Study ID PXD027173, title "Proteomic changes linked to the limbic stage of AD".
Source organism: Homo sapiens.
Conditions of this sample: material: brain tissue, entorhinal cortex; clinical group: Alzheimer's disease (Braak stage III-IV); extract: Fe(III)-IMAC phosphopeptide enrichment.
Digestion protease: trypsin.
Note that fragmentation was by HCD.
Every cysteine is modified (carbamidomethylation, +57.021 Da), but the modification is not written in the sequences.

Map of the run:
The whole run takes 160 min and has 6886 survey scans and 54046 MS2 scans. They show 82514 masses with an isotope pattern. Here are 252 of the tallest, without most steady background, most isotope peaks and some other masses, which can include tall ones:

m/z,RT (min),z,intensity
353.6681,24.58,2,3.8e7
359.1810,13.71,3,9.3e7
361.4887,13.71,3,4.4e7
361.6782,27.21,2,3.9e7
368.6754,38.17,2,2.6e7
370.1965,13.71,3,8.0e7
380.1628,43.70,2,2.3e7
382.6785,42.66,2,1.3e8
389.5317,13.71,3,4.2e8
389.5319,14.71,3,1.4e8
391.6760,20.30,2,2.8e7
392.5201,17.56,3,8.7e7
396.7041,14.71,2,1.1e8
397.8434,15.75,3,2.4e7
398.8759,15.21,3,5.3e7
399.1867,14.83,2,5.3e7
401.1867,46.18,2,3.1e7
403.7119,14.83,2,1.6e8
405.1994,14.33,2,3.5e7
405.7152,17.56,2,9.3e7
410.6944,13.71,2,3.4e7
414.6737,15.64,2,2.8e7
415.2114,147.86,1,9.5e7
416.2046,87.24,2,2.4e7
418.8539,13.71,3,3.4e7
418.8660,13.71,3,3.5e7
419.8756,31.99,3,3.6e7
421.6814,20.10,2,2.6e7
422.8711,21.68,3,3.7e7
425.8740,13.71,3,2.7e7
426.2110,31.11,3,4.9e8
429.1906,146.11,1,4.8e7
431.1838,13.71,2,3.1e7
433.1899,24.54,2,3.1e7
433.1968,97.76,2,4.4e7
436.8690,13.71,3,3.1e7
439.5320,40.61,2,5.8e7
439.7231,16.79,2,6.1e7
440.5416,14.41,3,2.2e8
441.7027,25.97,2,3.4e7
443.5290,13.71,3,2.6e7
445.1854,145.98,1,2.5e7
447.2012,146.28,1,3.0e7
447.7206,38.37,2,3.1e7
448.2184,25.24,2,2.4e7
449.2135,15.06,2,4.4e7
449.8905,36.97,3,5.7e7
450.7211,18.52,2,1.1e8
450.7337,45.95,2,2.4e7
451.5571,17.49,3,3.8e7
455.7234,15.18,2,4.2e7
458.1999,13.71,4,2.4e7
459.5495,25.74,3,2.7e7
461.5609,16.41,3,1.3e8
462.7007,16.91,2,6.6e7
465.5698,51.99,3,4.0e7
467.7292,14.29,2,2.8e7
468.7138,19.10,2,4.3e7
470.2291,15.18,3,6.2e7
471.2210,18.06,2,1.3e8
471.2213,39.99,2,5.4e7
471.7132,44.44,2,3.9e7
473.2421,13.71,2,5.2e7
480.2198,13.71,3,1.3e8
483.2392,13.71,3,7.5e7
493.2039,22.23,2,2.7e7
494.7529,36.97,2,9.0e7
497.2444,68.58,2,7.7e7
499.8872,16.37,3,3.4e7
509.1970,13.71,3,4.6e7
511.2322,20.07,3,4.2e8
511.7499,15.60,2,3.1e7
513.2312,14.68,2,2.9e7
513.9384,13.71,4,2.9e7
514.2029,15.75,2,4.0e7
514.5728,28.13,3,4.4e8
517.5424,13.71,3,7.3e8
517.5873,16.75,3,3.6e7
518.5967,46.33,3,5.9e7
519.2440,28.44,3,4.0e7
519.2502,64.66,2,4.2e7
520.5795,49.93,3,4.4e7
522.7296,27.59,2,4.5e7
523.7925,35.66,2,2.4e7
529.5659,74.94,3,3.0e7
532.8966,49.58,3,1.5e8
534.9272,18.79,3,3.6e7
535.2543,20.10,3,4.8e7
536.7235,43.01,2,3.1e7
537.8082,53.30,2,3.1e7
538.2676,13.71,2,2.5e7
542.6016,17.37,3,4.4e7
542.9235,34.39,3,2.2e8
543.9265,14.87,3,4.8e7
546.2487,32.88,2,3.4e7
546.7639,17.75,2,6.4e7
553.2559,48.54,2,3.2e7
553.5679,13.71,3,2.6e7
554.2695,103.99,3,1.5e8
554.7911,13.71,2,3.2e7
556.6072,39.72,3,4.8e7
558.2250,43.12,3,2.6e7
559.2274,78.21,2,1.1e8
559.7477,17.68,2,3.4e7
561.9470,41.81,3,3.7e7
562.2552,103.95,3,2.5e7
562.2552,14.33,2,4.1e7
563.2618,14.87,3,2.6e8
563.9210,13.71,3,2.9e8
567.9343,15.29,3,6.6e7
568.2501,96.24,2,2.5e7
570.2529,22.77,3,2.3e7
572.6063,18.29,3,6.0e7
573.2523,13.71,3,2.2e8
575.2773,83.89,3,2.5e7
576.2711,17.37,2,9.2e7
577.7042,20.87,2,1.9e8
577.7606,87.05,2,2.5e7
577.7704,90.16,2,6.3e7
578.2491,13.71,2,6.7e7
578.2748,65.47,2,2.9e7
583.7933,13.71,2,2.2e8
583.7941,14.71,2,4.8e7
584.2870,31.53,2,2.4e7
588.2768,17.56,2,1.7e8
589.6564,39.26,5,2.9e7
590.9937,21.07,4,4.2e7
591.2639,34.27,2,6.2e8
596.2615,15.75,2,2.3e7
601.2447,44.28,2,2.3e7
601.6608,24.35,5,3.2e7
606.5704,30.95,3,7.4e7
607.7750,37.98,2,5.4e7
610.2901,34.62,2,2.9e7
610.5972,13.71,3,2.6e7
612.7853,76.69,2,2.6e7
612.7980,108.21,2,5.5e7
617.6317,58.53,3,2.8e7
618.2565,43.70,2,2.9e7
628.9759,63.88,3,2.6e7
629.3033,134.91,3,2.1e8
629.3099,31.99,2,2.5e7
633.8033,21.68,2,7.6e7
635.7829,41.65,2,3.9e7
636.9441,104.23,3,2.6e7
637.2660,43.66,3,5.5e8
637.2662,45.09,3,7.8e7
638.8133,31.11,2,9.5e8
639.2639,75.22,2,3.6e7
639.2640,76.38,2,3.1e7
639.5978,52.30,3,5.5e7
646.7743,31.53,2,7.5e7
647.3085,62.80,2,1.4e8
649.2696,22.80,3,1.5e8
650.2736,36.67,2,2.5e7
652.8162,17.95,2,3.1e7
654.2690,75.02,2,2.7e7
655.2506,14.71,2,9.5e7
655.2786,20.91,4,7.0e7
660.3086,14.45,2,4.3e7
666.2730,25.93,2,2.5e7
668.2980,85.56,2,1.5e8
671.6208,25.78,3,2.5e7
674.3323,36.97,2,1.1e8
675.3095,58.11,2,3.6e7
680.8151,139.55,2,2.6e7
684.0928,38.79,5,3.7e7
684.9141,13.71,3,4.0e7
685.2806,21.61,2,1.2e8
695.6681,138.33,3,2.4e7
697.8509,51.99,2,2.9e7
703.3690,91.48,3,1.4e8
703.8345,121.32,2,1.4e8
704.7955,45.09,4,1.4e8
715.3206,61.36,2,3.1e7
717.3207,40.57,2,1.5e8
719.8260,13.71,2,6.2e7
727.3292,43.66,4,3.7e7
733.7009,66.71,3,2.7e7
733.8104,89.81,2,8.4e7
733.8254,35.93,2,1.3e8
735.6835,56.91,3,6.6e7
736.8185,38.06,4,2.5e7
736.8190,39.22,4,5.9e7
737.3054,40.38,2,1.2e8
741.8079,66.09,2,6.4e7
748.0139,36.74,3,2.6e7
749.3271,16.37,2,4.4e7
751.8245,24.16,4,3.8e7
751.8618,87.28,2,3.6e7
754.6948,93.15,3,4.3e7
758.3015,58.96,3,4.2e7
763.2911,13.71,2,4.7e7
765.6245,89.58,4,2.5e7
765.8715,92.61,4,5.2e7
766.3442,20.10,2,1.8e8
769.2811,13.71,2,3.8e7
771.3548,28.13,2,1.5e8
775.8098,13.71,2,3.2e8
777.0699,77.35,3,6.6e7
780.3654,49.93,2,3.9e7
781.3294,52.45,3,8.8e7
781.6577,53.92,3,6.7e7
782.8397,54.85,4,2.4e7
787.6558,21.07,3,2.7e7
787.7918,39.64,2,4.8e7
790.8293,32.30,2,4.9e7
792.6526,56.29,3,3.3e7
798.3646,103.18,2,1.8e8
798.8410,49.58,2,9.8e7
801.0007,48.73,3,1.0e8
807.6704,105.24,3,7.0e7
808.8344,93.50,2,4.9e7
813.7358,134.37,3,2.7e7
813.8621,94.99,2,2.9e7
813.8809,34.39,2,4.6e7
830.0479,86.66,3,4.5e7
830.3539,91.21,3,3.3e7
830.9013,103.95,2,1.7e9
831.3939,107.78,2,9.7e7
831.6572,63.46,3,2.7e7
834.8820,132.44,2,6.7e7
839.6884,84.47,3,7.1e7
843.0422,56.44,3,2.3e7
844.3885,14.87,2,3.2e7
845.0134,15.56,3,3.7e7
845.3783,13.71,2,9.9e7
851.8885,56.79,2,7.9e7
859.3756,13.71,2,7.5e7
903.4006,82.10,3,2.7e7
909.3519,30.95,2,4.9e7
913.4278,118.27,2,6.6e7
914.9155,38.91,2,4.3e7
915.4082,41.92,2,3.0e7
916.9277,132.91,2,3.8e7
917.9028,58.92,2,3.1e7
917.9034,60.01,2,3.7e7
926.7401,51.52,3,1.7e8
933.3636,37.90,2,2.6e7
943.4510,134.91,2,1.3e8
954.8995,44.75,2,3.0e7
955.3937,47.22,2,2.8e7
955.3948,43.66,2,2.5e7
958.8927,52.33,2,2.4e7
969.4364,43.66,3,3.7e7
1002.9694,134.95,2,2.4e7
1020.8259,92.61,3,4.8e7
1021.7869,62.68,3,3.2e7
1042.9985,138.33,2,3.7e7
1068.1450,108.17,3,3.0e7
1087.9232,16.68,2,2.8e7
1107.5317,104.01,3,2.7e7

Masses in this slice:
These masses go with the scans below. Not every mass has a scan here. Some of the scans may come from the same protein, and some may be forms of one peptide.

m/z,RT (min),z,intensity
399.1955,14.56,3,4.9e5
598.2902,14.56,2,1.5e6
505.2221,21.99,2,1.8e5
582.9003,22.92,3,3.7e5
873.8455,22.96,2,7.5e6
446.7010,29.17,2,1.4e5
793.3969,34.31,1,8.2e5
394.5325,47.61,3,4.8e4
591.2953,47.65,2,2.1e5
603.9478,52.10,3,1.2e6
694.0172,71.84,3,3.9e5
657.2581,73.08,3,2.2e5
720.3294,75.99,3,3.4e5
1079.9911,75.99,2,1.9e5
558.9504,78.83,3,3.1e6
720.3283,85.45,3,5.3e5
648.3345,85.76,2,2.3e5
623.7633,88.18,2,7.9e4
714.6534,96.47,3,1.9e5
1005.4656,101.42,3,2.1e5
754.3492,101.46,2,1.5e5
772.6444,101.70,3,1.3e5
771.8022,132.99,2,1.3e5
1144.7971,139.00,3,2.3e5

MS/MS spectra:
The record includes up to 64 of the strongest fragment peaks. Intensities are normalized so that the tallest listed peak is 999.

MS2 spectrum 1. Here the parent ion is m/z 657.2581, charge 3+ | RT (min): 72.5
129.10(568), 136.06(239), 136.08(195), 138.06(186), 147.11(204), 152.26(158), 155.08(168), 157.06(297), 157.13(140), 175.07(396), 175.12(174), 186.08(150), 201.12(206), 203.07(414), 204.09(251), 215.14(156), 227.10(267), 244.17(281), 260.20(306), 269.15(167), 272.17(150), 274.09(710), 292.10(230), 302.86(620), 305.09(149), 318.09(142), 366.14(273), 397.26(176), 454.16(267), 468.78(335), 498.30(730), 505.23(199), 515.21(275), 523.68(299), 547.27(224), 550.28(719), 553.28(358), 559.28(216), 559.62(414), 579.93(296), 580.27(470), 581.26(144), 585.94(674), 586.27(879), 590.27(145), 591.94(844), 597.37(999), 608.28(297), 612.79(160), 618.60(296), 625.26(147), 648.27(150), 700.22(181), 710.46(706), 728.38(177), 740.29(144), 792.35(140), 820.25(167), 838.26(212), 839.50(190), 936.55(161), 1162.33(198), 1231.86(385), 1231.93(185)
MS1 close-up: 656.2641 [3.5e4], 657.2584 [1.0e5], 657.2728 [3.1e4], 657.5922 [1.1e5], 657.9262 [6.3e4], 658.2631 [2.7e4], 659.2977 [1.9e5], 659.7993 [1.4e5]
Top hit: SDDS[Phospho]KSS[Phospho]S[Phospho]PELVTHLK, tentative; SDDS[Phospho]KS[Phospho]SS[Phospho]PELVTHLK, speculative; SDDSKS[Phospho]S[Phospho]S[Phospho]PELVTHLK, speculative; SDDS[Phospho]KS[Phospho]S[Phospho]SPELVTHLK, speculative
The fragments leave the site open.
Source protein: Rho GTPase-activating protein 1 (ARHGAP1, Q07960)
Marked peaks (best match): 147.11 is y1, 260.20 is y2, 397.26 is y3, 498.30 is y4, 597.37 is y5, 710.46 is y6, 839.50 is y7, 936.55 is y8, 468.78 is y8^2+, 203.07 is b2, 318.09 is b3, 700.22 is b6, 129.10 is y1-H2O, 515.21 is b5-H3PO4, 1162.33 is b10-H3PO4, 175.07 is a2

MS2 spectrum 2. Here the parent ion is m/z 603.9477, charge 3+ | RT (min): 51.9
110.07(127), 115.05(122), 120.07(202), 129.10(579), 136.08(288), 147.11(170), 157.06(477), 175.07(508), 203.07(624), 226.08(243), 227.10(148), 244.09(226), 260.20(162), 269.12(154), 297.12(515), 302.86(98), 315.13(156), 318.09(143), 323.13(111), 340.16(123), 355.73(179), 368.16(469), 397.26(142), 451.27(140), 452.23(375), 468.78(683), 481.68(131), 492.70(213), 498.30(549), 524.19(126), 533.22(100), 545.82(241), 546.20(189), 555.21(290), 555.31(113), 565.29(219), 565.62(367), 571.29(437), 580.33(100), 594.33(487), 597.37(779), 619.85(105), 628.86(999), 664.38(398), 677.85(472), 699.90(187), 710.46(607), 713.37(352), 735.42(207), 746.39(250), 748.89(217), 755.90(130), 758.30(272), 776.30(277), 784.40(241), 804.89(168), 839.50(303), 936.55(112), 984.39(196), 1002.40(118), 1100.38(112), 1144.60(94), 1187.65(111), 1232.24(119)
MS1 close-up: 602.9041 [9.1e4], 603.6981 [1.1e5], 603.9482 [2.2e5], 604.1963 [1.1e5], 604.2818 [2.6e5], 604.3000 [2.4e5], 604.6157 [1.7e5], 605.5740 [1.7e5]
Top hit: SDDSKSSS[Phospho]PELVTHLK, tentative; SDDSKS[Phospho]SSPELVTHLK, speculative; SDDSKSS[Phospho]SPELVTHLK, speculative; SDDS[Phospho]KSSSPELVTHLK, speculative
The fragments leave the site open.
Source protein: Rho GTPase-activating protein 1 (ARHGAP1, Q07960)
Marked peaks (best match): 147.11 is y1, 260.20 is y2, 397.26 is y3, 498.30 is y4, 597.37 is y5, 710.46 is y6, 355.73 is y6^2+, 839.50 is y7, 936.55 is y8, 468.78 is y8^2+, 203.07 is b2, 318.09 is b3, 533.22 is b5, 1100.38 is b10, 129.10 is y1-H2O, 776.30 is b8-H3PO4, 1002.40 is b10-H3PO4, 175.07 is a2, 571.29 is p-H3PO4^3+, 451.27 is internal-LVTH, 110.07 is imm H

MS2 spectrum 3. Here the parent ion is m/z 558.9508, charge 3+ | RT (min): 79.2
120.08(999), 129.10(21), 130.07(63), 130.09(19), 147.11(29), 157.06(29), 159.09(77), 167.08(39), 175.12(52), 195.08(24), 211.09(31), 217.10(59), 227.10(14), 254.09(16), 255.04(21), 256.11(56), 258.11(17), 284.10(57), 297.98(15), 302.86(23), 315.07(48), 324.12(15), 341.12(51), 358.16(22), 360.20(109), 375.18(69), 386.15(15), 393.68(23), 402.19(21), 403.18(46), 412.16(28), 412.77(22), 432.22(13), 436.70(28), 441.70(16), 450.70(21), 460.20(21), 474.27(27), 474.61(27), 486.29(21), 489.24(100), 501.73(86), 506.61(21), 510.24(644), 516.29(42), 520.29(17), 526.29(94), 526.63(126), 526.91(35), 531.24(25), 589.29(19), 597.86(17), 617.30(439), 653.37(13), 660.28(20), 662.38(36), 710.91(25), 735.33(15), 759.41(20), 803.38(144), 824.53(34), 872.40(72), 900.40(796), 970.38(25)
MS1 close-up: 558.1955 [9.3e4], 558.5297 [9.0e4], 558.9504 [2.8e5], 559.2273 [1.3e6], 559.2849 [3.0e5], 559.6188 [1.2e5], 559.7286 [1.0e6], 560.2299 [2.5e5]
Top hit: SS[Phospho]PEIQEPIKPLEK, tentative; S[Phospho]SPEIQEPIKPLEK, tentative
The fragments leave the site open.
Source protein: RAB11-binding protein RELCH (RELCH, Q9P260)
Marked peaks (best match): 147.11 is y1, 486.29 is y4, 824.53 is y7, 412.77 is y7^2+, 597.86 is y10^2+, 662.38 is y11^2+, 710.91 is y12^2+, 474.27 is y12^3+, 255.04 is b2, 129.10 is y1-H2O, 130.09 is y1-NH3, 653.37 is y11-H2O^2+, 157.06 is b2-H3PO4, 526.29 is p-H3PO4^3+, 474.61 is y12^3+ isotope, 526.63 is p-H3PO4^3+ isotope

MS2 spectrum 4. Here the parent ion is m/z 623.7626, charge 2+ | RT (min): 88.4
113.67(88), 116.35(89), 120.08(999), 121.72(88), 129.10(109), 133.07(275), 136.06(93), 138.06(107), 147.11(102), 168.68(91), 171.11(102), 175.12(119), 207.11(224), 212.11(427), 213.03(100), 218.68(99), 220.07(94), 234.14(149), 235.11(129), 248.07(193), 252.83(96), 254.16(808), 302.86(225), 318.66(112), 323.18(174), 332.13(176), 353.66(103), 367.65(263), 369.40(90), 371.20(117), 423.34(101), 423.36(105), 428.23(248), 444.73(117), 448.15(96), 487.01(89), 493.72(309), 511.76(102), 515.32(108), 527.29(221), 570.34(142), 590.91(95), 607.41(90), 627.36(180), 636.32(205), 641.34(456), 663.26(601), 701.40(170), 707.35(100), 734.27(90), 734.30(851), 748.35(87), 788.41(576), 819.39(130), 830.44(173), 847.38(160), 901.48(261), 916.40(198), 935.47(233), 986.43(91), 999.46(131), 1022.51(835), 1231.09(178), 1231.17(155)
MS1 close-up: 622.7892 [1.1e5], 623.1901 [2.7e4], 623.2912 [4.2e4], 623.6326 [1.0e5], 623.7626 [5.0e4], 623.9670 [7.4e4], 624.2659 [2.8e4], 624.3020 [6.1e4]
Top hit: SCAEWVS[Phospho]LSK, good
Source protein: ATP synthase peripheral stalk subunit d, mitochondrial (ATP5PD, O75947)
Marked peaks: 147.11 is y1, 234.14 is y2, 999.46 is y8, 248.07 is b2, 448.15 is b4, 129.10 is y1-H2O, 515.32 is y5-H3PO4, 701.40 is y6-H3PO4, 830.44 is y7-H3PO4, 901.48 is y8-H3PO4, 220.07 is a2

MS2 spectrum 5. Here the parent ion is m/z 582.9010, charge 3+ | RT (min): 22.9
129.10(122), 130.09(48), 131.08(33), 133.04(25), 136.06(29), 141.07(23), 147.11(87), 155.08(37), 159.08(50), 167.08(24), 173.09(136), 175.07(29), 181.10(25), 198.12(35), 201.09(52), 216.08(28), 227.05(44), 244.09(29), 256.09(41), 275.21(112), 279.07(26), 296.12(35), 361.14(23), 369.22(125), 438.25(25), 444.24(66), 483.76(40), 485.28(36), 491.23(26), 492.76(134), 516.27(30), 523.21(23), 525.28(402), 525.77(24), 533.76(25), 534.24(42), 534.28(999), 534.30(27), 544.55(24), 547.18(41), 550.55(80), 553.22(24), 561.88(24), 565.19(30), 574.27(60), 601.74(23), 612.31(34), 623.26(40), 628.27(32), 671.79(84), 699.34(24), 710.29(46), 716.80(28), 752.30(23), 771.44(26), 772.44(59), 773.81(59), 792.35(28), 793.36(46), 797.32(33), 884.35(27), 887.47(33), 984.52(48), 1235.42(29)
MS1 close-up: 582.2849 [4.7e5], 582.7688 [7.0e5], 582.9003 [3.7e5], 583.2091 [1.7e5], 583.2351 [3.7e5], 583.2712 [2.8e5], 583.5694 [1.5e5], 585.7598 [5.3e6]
Top hit: ASDSGPSSSSSSSSS[Phospho]PPR, good
Source protein: Isoform 3 of Drebrin (DBN1, Q16643-3)
Marked peaks: 369.22 is y3, 623.26 is y5, 710.29 is y6, 797.32 is y7, 884.35 is y8, 159.08 is b2, 361.14 is b4, 438.25 is y4-H3PO4, 525.28 is y5-H3PO4, 612.31 is y6-H3PO4, 699.34 is y7-H3PO4, 141.07 is b2-H2O, 256.09 is b3-H2O, 131.08 is a2

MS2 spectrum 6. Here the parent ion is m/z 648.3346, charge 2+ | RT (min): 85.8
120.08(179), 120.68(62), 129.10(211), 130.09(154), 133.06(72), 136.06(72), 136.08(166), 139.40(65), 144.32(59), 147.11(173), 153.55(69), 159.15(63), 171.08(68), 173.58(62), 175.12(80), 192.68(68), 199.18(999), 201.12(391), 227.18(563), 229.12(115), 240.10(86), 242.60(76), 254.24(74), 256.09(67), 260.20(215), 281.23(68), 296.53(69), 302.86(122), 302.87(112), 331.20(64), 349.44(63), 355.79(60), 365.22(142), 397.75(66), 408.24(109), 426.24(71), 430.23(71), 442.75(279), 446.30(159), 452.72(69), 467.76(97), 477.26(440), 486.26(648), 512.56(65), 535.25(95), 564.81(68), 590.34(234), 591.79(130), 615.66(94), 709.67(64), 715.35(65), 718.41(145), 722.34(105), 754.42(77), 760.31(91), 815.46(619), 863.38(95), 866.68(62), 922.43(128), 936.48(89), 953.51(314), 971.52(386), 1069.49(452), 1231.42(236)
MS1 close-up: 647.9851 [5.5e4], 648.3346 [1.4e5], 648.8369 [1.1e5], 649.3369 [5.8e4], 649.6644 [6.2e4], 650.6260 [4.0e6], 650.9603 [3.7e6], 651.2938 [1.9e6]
Top hit: LLSS[Phospho]PNSASVLK, firm
Source protein: Neuronal PAS domain-containing protein 3 (NPAS3, Q8IXF0)
Marked peaks: 147.11 is y1, 260.20 is y2, 446.30 is y4, 718.41 is y7, 815.46 is y8, 408.24 is y8^2+, 1069.49 is y10, 535.25 is y10^2+, 591.79 is y11^2+, 227.18 is b2, 129.10 is y1-H2O, 130.09 is y1-NH3, 442.75 is y9-H3PO4^2+, 971.52 is y10-H3PO4, 486.26 is y10-H3PO4^2+, 199.18 is a2, 201.12 is internal-LS

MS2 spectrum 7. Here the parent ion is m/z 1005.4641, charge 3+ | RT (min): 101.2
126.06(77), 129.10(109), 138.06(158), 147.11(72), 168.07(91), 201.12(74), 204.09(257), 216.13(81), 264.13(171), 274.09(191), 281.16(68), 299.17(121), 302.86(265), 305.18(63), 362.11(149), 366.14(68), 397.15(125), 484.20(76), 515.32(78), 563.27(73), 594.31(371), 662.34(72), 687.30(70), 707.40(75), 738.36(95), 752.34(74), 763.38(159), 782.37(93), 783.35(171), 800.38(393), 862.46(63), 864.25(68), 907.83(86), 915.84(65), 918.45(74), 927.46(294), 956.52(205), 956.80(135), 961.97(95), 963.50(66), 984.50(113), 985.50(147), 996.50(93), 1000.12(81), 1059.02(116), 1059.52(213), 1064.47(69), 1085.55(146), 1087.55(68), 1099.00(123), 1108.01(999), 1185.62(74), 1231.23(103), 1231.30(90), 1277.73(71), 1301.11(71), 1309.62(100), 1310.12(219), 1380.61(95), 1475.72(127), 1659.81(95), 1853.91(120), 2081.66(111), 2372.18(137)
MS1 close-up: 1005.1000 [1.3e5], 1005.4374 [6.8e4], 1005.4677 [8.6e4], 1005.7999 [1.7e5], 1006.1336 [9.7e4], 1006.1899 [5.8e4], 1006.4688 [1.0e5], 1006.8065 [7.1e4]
Top hit: KST[Phospho]PPSSAIDIDATGLDAEENDIPANHR, fair; KS[Phospho]TPPSSAIDIDATGLDAEENDIPANHR, speculative
The fragments leave the site open.
Source protein: Voltage-dependent L-type calcium channel subunit beta-2 (CACNB2, Q08289)
Marked peaks (best match): 594.31 is y5, 707.40 is y6, 1380.61 is y12, 1309.62 is y25^2+, 216.13 is b2, 397.15 is b3, 1064.47 is b10, 918.45 is y8-H2O, 1301.11 is y25-NH3^2+, 299.17 is b3-H3PO4, 752.34 is b15-H2O^2+, 1310.12 is y25^2+ isotope

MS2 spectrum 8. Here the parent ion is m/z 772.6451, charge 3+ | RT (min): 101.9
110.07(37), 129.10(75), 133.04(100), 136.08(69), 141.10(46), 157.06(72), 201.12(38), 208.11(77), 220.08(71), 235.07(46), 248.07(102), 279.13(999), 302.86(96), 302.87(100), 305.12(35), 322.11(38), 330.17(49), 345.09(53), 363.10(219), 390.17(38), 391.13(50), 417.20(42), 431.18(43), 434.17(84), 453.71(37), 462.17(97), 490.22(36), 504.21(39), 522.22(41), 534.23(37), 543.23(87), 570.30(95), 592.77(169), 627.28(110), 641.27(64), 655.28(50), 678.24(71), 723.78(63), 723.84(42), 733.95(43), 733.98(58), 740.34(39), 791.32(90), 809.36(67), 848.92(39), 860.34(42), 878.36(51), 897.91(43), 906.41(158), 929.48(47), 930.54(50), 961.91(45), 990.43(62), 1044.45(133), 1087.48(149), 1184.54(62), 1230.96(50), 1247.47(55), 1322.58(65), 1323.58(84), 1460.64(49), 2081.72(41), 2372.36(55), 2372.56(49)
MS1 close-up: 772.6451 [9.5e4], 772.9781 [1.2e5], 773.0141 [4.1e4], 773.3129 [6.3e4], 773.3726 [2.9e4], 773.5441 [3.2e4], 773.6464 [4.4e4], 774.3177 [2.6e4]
Top hit: CSDVSELSSS[Phospho]PPGPYHQEPY, good
Source protein: 5'-AMP-activated protein kinase subunit beta-1 (PRKAB1, Q9Y478)
Marked peaks: 279.13 is y2, 990.43 is y8, 1087.48 is y9, 1184.54 is y10, 592.77 is y10^2+, 248.07 is b2, 363.10 is b3, 462.17 is b4, 678.24 is b6, 791.32 is b7, 878.36 is b8, 390.17 is y3-H2O, 655.28 is y5-H2O, 627.28 is y11-H3PO4^2+, 345.09 is b3-H2O, 860.34 is b8-H2O, 133.04 is a1, 220.08 is a2, 434.17 is a4, 201.12 is internal-LS, 330.17 is internal-SEL, 417.20 is internal-SELS, 431.18 is internal-DVSE, 110.07 is imm H, 136.08 is imm Y

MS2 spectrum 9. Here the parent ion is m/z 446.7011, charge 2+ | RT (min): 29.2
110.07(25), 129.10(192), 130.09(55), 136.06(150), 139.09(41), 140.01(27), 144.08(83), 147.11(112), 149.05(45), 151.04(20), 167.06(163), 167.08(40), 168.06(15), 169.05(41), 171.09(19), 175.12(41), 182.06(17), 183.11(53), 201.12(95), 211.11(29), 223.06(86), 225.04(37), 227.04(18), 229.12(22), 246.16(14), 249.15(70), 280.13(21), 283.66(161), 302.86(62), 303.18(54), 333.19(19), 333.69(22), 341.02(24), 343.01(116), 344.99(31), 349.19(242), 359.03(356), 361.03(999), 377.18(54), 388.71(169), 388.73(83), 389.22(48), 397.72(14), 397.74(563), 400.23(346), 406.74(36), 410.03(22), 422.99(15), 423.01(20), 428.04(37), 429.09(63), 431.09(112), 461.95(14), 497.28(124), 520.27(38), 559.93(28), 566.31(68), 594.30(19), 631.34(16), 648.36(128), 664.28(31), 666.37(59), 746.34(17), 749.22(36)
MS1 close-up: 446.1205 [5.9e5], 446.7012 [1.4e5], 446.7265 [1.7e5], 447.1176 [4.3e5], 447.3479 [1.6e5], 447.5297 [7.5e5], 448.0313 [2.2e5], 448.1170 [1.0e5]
Top hit: EVS[Phospho]PPGAR, firm
Source protein: Biorientation of chromosomes in cell division protein 1-like 1 (BOD1L1, Q8NFC6)
Marked peaks: 175.12 is y1, 246.16 is y2, 303.18 is y3, 400.23 is y4, 497.28 is y5, 249.15 is y5^2+, 664.28 is y6, 229.12 is b2, 566.31 is y6-H3PO4, 283.66 is y6-H3PO4^2+, 333.19 is y7-H3PO4^2+, 211.11 is b2-H2O, 201.12 is a2

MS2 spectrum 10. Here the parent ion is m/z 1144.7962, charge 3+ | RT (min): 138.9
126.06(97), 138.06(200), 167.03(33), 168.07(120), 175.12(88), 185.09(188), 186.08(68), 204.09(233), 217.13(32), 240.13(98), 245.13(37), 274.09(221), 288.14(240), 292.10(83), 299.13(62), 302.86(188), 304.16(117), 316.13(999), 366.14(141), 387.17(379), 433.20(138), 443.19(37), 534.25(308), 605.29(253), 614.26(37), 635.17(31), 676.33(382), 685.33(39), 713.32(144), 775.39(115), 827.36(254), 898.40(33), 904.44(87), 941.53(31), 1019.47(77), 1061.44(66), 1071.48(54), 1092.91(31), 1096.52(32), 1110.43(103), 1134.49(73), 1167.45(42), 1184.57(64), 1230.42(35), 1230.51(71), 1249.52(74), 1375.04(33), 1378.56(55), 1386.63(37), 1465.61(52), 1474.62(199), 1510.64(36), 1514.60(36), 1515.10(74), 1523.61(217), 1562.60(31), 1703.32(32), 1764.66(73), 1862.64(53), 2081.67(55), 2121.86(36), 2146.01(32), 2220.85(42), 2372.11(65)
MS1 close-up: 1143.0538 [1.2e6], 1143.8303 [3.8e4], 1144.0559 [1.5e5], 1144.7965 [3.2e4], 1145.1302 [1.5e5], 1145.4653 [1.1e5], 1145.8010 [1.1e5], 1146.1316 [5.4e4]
Top hit: [Acetyl]-AAMAPGGSGSGGGVNPFLSDS[Phospho]DEDDDEVAATEER, fair; [Acetyl]-AAMAPGGSGSGGGVNPFLS[Phospho]DSDEDDDEVAATEER, speculative
The fragments leave the site open.
Source protein: RAB11-binding protein RELCH (RELCH, Q9P260)
Marked peaks (best match): 175.12 is y1, 304.16 is y2, 433.20 is y3, 534.25 is y4, 605.29 is y5, 676.33 is y6, 775.39 is y7, 904.44 is y8, 1019.47 is y9, 1134.49 is y10, 1249.52 is y11, 1378.56 is y12, 1862.64 is y16, 1110.43 is y19^2+, 1167.45 is y20^2+, 1523.61 is y30^2+, 185.09 is b2, 316.13 is b3, 387.17 is b4, 1562.60 is y14-H3PO4, 1764.66 is y16-H3PO4, 2121.86 is y19-H3PO4, 1061.44 is y19-H3PO4^2+, 1474.62 is y30-H3PO4^2+, 1514.60 is y30-H2O^2+, 1515.10 is y30-NH3^2+, 288.14 is a3, 217.13 is internal-PF-CO, 245.13 is internal-PF, 299.13 is internal-PGGS, 443.19 is internal-PGGSGS

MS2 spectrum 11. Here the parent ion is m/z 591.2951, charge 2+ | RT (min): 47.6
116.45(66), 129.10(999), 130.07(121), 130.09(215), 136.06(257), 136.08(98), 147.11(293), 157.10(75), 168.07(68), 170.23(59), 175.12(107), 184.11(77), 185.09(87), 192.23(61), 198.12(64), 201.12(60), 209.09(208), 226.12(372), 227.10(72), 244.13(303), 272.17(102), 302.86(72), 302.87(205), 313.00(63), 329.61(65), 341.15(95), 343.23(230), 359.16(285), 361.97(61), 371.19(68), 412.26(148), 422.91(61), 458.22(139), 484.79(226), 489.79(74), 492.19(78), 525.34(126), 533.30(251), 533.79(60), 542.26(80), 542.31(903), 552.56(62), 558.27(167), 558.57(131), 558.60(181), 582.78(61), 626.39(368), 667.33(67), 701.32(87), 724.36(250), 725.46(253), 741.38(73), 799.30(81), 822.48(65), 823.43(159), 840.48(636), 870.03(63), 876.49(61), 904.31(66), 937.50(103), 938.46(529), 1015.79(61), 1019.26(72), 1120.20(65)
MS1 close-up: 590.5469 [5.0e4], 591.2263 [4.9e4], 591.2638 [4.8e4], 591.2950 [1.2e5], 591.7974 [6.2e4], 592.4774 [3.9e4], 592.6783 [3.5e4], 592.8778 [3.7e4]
Top hit: DKDVTLS[Phospho]PVK, firm
Source protein: Biorientation of chromosomes in cell division protein 1-like 1 (BOD1L1, Q8NFC6)
Marked peaks: 147.11 is y1, 343.23 is y3, 724.36 is y6, 823.43 is y7, 938.46 is y8, 244.13 is b2, 359.16 is b3, 458.22 is b4, 129.10 is y1-H2O, 130.09 is y1-NH3, 412.26 is y4-H3PO4, 525.34 is y5-H3PO4, 626.39 is y6-H3PO4, 725.46 is y7-H3PO4, 840.48 is y8-H3PO4, 484.79 is y9-H3PO4^2+, 226.12 is b2-H2O, 227.10 is b2-NH3, 341.15 is b3-H2O, 741.38 is b7-H3PO4, 371.19 is b7-H3PO4^2+, 937.50 is b9-H3PO4, 542.31 is p-H3PO4^2+, 582.78 is p-NH3^2+, 201.12 is internal-VT

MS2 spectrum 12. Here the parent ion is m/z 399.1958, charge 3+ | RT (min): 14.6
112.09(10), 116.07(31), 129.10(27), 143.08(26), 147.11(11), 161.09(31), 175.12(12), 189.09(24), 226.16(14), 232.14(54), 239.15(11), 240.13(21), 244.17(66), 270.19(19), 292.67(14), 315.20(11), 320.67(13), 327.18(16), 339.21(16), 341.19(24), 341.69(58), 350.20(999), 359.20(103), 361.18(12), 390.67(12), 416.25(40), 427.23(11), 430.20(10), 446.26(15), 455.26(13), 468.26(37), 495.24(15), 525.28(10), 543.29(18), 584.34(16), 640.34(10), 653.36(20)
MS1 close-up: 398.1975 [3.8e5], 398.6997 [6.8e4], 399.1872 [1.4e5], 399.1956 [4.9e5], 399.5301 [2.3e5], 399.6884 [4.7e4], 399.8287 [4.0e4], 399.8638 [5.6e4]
Top hit: STQKS[Phospho]PATAPK, firm
Source protein: Rho GTPase-activating protein 1 (ARHGAP1, Q07960)
Marked peaks: 147.11 is y1, 244.17 is y2, 315.20 is y3, 416.25 is y4, 584.34 is y6, 292.67 is y6^2+, 189.09 is b2, 129.10 is y1-H2O, 226.16 is y2-H2O, 653.36 is y7-H3PO4, 327.18 is y7-H3PO4^2+, 455.26 is y9-H3PO4^2+, 495.24 is y9-H2O^2+, 427.23 is b4-H2O, 161.09 is a2

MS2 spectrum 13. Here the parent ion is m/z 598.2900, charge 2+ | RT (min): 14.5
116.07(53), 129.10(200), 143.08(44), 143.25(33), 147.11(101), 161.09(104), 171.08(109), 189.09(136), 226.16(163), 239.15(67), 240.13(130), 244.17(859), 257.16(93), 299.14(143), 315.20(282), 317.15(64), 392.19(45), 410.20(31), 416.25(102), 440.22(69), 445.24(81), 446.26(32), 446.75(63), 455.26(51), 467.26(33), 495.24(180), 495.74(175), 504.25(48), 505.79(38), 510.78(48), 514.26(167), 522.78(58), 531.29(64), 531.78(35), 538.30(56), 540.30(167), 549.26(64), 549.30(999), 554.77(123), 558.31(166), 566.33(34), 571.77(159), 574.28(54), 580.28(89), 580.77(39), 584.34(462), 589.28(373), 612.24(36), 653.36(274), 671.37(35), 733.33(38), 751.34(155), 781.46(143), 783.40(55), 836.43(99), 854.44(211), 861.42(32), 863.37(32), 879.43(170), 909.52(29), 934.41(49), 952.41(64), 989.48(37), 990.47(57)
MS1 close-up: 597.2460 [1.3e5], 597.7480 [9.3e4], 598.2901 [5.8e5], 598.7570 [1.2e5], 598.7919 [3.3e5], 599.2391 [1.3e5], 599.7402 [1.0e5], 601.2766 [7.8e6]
Same neutral mass as scan 12, in a different charge state and at about the same time. Shared peaks include scan 12's b2, y1, y2, y3, y4 and y6.
Top hit: STQKS[Phospho]PATAPK, firm
Source protein: Rho GTPase-activating protein 1 (ARHGAP1, Q07960)
Marked peaks: 147.11 is y1, 244.17 is y2, 315.20 is y3, 416.25 is y4, 584.34 is y6, 751.34 is y7, 879.43 is y8, 440.22 is y8^2+, 504.25 is y9^2+, 554.77 is y10^2+, 189.09 is b2, 317.15 is b3, 445.24 is b4, 612.24 is b5, 952.41 is b9, 129.10 is y1-H2O, 226.16 is y2-H2O, 566.33 is y6-H2O, 653.36 is y7-H3PO4, 733.33 is y7-H2O, 781.46 is y8-H3PO4, 861.42 is y8-H2O, 909.52 is y9-H3PO4, 989.48 is y9-H2O, 990.47 is y9-NH3, 455.26 is y9-H3PO4^2+, 495.24 is y9-H2O^2+, 495.74 is y9-NH3^2+, 505.79 is y10-H3PO4^2+, 171.08 is b2-H2O, 299.14 is b3-H2O, 514.26 is b5-H3PO4, 783.40 is b8-H3PO4, 863.37 is b8-H2O, 854.44 is b9-H3PO4, 934.41 is b9-H2O, 161.09 is a2, 549.30 is p-H3PO4^2+, 589.28 is p-H2O^2+, 257.16 is internal-QK

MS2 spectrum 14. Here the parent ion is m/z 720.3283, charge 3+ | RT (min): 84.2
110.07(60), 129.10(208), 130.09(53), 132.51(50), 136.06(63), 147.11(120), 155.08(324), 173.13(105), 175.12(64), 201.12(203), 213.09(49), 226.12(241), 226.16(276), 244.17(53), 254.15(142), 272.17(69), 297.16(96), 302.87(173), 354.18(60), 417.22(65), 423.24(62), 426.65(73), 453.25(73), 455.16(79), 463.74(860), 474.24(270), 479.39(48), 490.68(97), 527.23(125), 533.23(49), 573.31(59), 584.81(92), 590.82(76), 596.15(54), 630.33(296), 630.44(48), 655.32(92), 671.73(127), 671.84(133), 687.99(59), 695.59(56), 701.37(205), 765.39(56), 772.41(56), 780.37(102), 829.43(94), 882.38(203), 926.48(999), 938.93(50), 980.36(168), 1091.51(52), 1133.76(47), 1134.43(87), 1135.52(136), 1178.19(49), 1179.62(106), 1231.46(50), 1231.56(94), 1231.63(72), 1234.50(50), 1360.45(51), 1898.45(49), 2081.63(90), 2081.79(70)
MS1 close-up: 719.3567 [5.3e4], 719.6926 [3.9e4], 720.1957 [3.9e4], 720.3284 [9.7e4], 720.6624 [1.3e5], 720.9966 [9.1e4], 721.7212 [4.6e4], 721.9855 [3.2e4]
Top hit: QSGT[Phospho]PPGM[Oxidation]GAPGVPGAAGVGGAGGR, fair; QS[Phospho]GTPPGM[Oxidation]GAPGVPGAAGVGGAGGR, speculative
The fragments leave the site open.
Source protein: RAB11-binding protein RELCH (RELCH, Q9P260)
Marked peaks (best match): 175.12 is y1, 417.22 is y5, 474.24 is y6, 573.31 is y7, 630.33 is y8, 701.37 is y9, 772.41 is y10, 829.43 is y11, 926.48 is y12, 463.74 is y12^2+, 1179.62 is y15, 980.36 is b10, 1134.43 is b12, 882.38 is b10-H3PO4, 1135.52 is b13-H3PO4, 155.08 is internal-PG, 226.12 is internal-GAP, 254.15 is internal-PGV, 297.16 is internal-PGAA, 354.18 is internal-PGAAG, 453.25 is internal-PGAAGV, 527.23 is internal-PPGM[Oxidation]GA

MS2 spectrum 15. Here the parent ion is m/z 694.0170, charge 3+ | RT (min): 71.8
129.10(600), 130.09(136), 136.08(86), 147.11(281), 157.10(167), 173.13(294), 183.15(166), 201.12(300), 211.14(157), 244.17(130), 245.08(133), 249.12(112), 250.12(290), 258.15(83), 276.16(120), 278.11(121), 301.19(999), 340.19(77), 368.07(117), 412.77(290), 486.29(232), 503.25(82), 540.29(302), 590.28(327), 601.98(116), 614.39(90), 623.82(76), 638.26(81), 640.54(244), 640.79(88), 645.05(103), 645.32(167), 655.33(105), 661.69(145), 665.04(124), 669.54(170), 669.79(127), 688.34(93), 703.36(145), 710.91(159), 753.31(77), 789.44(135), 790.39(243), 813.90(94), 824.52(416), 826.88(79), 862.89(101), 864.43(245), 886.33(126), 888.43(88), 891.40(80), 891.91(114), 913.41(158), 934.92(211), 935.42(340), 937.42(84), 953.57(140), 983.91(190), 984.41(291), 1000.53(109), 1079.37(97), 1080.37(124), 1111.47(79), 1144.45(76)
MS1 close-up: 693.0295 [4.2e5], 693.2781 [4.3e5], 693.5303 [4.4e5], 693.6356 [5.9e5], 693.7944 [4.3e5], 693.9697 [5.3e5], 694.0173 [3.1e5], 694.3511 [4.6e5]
Top hit: NYKSS[Phospho]PEIQEPIKPLEK, fair; NYKS[Phospho]SPEIQEPIKPLEK, speculative
The fragments leave the site open.
Source protein: RAB11-binding protein RELCH (RELCH, Q9P260)
Marked peaks (best match): 147.11 is y1, 276.16 is y2, 486.29 is y4, 614.39 is y5, 824.52 is y7, 412.77 is y7^2+, 953.57 is y8, 710.91 is y12^2+, 278.11 is b2, 886.33 is b7, 129.10 is y1-H2O, 130.09 is y1-NH3, 258.15 is y2-H2O, 250.12 is a2, 688.34 is p-NH3^3+, 340.19 is internal-PEI, 136.08 is imm Y

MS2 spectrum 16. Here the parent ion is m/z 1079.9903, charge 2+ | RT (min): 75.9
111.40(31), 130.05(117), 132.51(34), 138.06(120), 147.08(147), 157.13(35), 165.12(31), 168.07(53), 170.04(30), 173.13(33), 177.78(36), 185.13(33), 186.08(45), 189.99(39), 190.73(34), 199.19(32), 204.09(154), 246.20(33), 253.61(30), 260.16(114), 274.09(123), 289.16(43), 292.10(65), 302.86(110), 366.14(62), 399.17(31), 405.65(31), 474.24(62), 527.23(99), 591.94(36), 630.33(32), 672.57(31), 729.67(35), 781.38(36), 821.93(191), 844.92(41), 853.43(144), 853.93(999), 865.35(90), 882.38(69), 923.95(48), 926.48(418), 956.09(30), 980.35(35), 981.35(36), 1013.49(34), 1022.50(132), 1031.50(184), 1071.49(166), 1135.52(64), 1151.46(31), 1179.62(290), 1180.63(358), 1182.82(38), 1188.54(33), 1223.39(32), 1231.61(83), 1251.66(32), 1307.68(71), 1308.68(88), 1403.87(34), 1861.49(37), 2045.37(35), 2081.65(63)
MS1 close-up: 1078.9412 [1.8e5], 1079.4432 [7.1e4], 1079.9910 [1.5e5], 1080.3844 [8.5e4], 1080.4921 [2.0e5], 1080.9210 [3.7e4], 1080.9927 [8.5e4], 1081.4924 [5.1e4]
Top hit: QSGT[Phospho]PPGM[Oxidation]GAPGVPGAAGVGGAGGR, good
Source protein: RAB11-binding protein RELCH (RELCH, Q9P260)
Marked peaks: 289.16 is y3, 474.24 is y6, 630.33 is y8, 926.48 is y12, 1179.62 is y15, 1307.68 is y17, 853.43 is y21^2+, 980.35 is b10, 882.38 is b10-H3PO4, 1135.52 is b13-H3PO4, 399.17 is internal-PPGM[Oxidation], 527.23 is internal-PPGM[Oxidation]GA, 981.35 is b10 isotope, 1180.63 is y15 isotope, 1308.68 is y17 isotope

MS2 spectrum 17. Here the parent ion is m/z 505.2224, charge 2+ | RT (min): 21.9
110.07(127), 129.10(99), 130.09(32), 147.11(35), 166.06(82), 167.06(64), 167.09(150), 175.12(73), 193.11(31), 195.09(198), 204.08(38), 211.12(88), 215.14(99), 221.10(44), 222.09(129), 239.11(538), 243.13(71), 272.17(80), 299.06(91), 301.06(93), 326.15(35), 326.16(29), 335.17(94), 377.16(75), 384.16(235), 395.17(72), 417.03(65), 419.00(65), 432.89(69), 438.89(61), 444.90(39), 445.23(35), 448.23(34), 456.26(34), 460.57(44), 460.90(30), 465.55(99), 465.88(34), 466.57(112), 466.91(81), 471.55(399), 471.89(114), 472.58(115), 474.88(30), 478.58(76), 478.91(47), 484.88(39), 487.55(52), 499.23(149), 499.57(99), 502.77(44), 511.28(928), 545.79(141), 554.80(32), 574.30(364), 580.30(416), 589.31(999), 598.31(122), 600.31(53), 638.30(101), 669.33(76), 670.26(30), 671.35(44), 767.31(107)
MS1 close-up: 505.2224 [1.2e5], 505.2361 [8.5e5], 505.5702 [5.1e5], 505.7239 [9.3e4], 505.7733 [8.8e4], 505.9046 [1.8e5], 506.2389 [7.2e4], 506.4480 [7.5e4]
Top hit: IEPGS[Phospho]SSPR, speculative; IEPGSSS[Phospho]PR, speculative; IEPGSS[Phospho]SPR, speculative
The fragments leave the site open.
Source protein: Ras-specific guanine nucleotide-releasing factor RalGPS1 (RALGPS1, Q5JS13)
Marked peaks (best match): 175.12 is y1, 272.17 is y2, 670.26 is y6, 767.31 is y7, 384.16 is y7^2+, 243.13 is b2, 669.33 is y7-H3PO4, 335.17 is y7-H3PO4^2+, 215.14 is a2

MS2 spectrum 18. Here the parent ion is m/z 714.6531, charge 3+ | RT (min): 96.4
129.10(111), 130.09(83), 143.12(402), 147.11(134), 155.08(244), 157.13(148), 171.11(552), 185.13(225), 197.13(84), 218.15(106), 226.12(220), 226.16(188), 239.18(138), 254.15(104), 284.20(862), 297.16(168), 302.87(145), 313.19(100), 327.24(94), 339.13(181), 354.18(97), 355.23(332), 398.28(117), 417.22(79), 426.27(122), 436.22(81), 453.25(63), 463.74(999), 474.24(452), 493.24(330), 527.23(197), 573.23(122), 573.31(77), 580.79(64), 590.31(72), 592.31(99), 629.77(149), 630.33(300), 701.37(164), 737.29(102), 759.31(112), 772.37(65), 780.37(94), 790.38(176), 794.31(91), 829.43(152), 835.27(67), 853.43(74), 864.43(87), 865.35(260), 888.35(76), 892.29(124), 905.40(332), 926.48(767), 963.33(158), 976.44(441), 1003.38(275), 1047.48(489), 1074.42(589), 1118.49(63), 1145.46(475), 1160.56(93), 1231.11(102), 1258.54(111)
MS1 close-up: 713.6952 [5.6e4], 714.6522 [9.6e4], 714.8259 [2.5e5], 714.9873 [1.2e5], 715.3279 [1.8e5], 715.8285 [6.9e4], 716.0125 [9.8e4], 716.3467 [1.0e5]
Relative to scan 16, this peptide measures about 17.03 Da lighter. Shared peaks include scan 16's y6, y8, y12 and y21^2+. Shifted by that mass: scan 16's b10 to 963.33.
Top hit: [Gln->pyro-Glu]-QSGT[Phospho]PPGM[Oxidation]GAPGVPGAAGVGGAGGR, fair; [Gln->pyro-Glu]-QS[Phospho]GTPPGM[Oxidation]GAPGVPGAAGVGGAGGR, speculative
The fragments leave the site open.
Source protein: RAB11-binding protein RELCH (RELCH, Q9P260)
Marked peaks (best match): 417.22 is y5, 474.24 is y6, 573.31 is y7, 630.33 is y8, 701.37 is y9, 829.43 is y11, 926.48 is y12, 463.74 is y12^2+, 590.31 is y15^2+, 853.43 is y21^2+, 835.27 is b8, 892.29 is b9, 963.33 is b10, 339.13 is b4-H3PO4, 737.29 is b8-H3PO4, 794.31 is b9-H3PO4, 865.35 is b10-H3PO4, 1118.49 is b13-H3PO4, 226.12 is internal-GAP, 254.15 is internal-PGV, 297.16 is internal-PGAA, 354.18 is internal-PGAAG, 453.25 is internal-PGAAGV, 527.23 is internal-PPGM[Oxidation]GA

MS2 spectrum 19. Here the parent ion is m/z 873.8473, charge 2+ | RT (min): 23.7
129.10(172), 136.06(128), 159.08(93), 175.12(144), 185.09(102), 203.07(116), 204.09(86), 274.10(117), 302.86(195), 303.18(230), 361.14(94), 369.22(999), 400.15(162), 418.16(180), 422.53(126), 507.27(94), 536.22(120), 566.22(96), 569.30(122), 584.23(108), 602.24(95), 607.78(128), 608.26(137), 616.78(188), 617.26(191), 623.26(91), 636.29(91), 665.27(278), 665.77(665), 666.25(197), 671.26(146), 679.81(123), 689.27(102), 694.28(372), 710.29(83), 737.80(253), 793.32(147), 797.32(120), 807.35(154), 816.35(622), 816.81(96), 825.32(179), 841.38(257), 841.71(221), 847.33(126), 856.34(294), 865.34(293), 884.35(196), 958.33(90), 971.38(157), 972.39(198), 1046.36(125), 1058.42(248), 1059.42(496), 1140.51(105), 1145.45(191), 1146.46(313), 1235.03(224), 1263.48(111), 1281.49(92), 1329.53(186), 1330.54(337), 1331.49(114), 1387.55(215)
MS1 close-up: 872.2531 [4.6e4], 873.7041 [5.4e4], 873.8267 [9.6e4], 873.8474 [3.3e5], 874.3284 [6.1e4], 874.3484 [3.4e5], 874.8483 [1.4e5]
Same neutral mass as scan 5, in a different charge state. Shared peaks include scan 5's b2, b4, y3, y5, y6, y7 and y8.
Top hit: ASDSGPSSSSSSSSS[Phospho]PPR, good
Source protein: Isoform 3 of Drebrin (DBN1, Q16643-3)
Marked peaks: 175.12 is y1, 369.22 is y3, 536.22 is y4, 623.26 is y5, 710.29 is y6, 797.32 is y7, 884.35 is y8, 971.38 is y9, 1058.42 is y10, 1145.45 is y11, 1329.53 is y13, 665.27 is y13^2+, 159.08 is b2, 274.10 is b3, 361.14 is b4, 418.16 is b5, 602.24 is b7, 689.27 is b8, 400.15 is b5-H2O, 584.23 is b7-H2O, 671.26 is b8-H2O

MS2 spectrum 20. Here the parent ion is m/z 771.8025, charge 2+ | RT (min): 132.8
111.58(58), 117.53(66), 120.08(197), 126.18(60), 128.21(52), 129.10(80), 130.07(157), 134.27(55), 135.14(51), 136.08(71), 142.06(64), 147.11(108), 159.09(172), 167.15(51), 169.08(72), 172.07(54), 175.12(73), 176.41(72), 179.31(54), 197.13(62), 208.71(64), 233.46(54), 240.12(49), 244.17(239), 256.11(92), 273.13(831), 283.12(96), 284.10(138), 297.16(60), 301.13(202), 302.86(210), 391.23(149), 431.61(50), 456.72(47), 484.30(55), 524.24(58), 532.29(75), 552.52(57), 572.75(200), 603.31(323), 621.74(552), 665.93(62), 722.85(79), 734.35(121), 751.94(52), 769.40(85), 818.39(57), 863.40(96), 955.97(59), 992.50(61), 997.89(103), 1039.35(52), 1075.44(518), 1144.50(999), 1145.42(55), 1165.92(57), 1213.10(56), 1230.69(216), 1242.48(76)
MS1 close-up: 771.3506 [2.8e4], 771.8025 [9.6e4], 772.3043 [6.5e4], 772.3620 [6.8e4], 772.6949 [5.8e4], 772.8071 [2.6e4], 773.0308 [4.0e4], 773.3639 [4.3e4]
Top hit: NWPS[Phospho]DEMPDFPK, firm
Source protein: Rho GTPase-activating protein 1 (ARHGAP1, Q07960)
Marked peaks: 147.11 is y1, 244.17 is y2, 391.23 is y3, 603.31 is y5, 734.35 is y6, 863.40 is y7, 1145.42 is y9, 1242.48 is y10, 621.74 is y10^2+, 301.13 is b2, 129.10 is y1-H2O, 1144.50 is y10-H3PO4, 572.75 is y10-H3PO4^2+, 283.12 is b2-H2O, 284.10 is b2-NH3, 273.13 is a2, 120.08 is imm F, 159.09 is imm W

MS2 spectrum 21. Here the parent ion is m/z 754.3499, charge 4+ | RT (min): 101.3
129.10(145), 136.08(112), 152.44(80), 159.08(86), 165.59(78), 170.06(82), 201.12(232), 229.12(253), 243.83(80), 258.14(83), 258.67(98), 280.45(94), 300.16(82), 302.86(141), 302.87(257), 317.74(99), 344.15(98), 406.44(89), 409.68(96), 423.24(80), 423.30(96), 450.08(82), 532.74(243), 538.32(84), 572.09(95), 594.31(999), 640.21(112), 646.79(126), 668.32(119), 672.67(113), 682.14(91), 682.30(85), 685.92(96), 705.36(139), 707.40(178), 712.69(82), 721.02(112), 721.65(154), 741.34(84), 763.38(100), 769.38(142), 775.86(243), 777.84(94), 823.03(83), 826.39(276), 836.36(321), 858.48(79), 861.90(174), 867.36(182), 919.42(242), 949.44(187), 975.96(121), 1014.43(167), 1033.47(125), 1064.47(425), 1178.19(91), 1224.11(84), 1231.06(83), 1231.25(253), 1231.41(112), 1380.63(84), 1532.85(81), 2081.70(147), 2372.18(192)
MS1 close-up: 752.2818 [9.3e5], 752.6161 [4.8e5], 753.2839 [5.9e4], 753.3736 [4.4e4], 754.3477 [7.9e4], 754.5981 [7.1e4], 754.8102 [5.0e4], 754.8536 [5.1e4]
Top hit: KSTPPS[Phospho]SAIDIDATGLDAEENDIPANHR, tentative; KSTPPSS[Phospho]AIDIDATGLDAEENDIPANHR, speculative; KST[Phospho]PPSSAIDIDATGLDAEENDIPANHR, speculative; KS[Phospho]TPPSSAIDIDATGLDAEENDIPANHR, speculative
The fragments leave the site open.
Source protein: Voltage-dependent L-type calcium channel subunit beta-2 (CACNB2, Q08289)
Marked peaks (best match): 594.31 is y5, 707.40 is y6, 1380.63 is y12, 775.86 is y14^2+, 826.39 is y15^2+, 861.90 is y16^2+, 919.42 is y17^2+, 975.96 is y18^2+, 1033.47 is y19^2+, 836.36 is b8, 949.44 is b9, 1064.47 is b10, 532.74 is b10^2+, 646.79 is b12^2+, 682.30 is b13^2+, 300.16 is b3-NH3, 409.68 is b8-H2O^2+, 159.08 is internal-SA, 201.12 is internal-ID-CO, 229.12 is internal-ID, 344.15 is internal-DID

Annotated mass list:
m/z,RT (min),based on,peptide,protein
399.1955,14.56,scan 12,STQKS[Phospho]PATAPK,ARHGAP1
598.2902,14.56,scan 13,STQKS[Phospho]PATAPK,ARHGAP1
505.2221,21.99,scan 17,IEPGS[Phospho]SSPR (site uncertain),RALGPS1
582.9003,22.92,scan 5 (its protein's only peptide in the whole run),ASDSGPSSSSSSSSS[Phospho]PPR,DBN1 (rests on one peptide)
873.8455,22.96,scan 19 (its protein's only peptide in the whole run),ASDSGPSSSSSSSSS[Phospho]PPR,DBN1 (rests on one peptide)
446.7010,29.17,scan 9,EVS[Phospho]PPGAR,BOD1L1
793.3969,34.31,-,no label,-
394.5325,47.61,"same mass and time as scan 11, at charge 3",DKDVTLS[Phospho]PVK,BOD1L1
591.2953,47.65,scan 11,DKDVTLS[Phospho]PVK,BOD1L1
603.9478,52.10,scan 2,SDDSKSSS[Phospho]PELVTHLK (site uncertain),ARHGAP1
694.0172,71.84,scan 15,NYKSS[Phospho]PEIQEPIKPLEK (site uncertain),RELCH
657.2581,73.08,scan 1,SDDS[Phospho]KSS[Phospho]S[Phospho]PELVTHLK (site uncertain),ARHGAP1
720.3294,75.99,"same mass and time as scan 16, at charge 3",QSGT[Phospho]PPGM[Oxidation]GAPGVPGAAGVGGAGGR,RELCH
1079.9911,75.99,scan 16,QSGT[Phospho]PPGM[Oxidation]GAPGVPGAAGVGGAGGR,RELCH
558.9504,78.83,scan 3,SS[Phospho]PEIQEPIKPLEK (site uncertain),RELCH
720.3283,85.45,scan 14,QSGT[Phospho]PPGM[Oxidation]GAPGVPGAAGVGGAGGR (site uncertain),RELCH
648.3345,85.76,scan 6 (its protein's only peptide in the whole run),LLSS[Phospho]PNSASVLK,NPAS3 (rests on one peptide)
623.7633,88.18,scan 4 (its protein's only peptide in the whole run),SCAEWVS[Phospho]LSK,ATP5PD (rests on one peptide)
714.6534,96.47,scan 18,[Gln->pyro-Glu]-QSGT[Phospho]PPGM[Oxidation]GAPGVPGAAGVGGAGGR (site uncertain),RELCH
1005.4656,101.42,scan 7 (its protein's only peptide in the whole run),KST[Phospho]PPSSAIDIDATGLDAEENDIPANHR (site uncertain),CACNB2 (rests on one peptide)
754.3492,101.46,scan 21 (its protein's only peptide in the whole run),KSTPPS[Phospho]SAIDIDATGLDAEENDIPANHR (site uncertain),CACNB2 (rests on one peptide)
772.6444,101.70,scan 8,CSDVSELSSS[Phospho]PPGPYHQEPY,PRKAB1
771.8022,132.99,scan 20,NWPS[Phospho]DEMPDFPK,ARHGAP1
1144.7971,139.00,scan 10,[Acetyl]-AAMAPGGSGSGGGVNPFLSDS[Phospho]DEDDDEVAATEER (site uncertain),RELCH

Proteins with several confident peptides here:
- Scans 1, 2, 12, 13 and 20: 3 peptides of Rho GTPase-activating protein 1 (ARHGAP1, Q07960). These scans cover residues 32-59 and 219-229 of its 439 residues.
- Scans 3, 10, 14, 15, 16 and 18: 4 peptides of RAB11-binding protein RELCH (RELCH, Q9P260). These scans cover residues 2-35, 140-164 and 240-256 of its 1216 residues.
- Scans 9 and 11: 2 peptides of Biorientation of chromosomes in cell division protein 1-like 1 (BOD1L1, Q8NFC6). These scans cover residues 1525-1534 and 3027-3034 of its 3051 residues.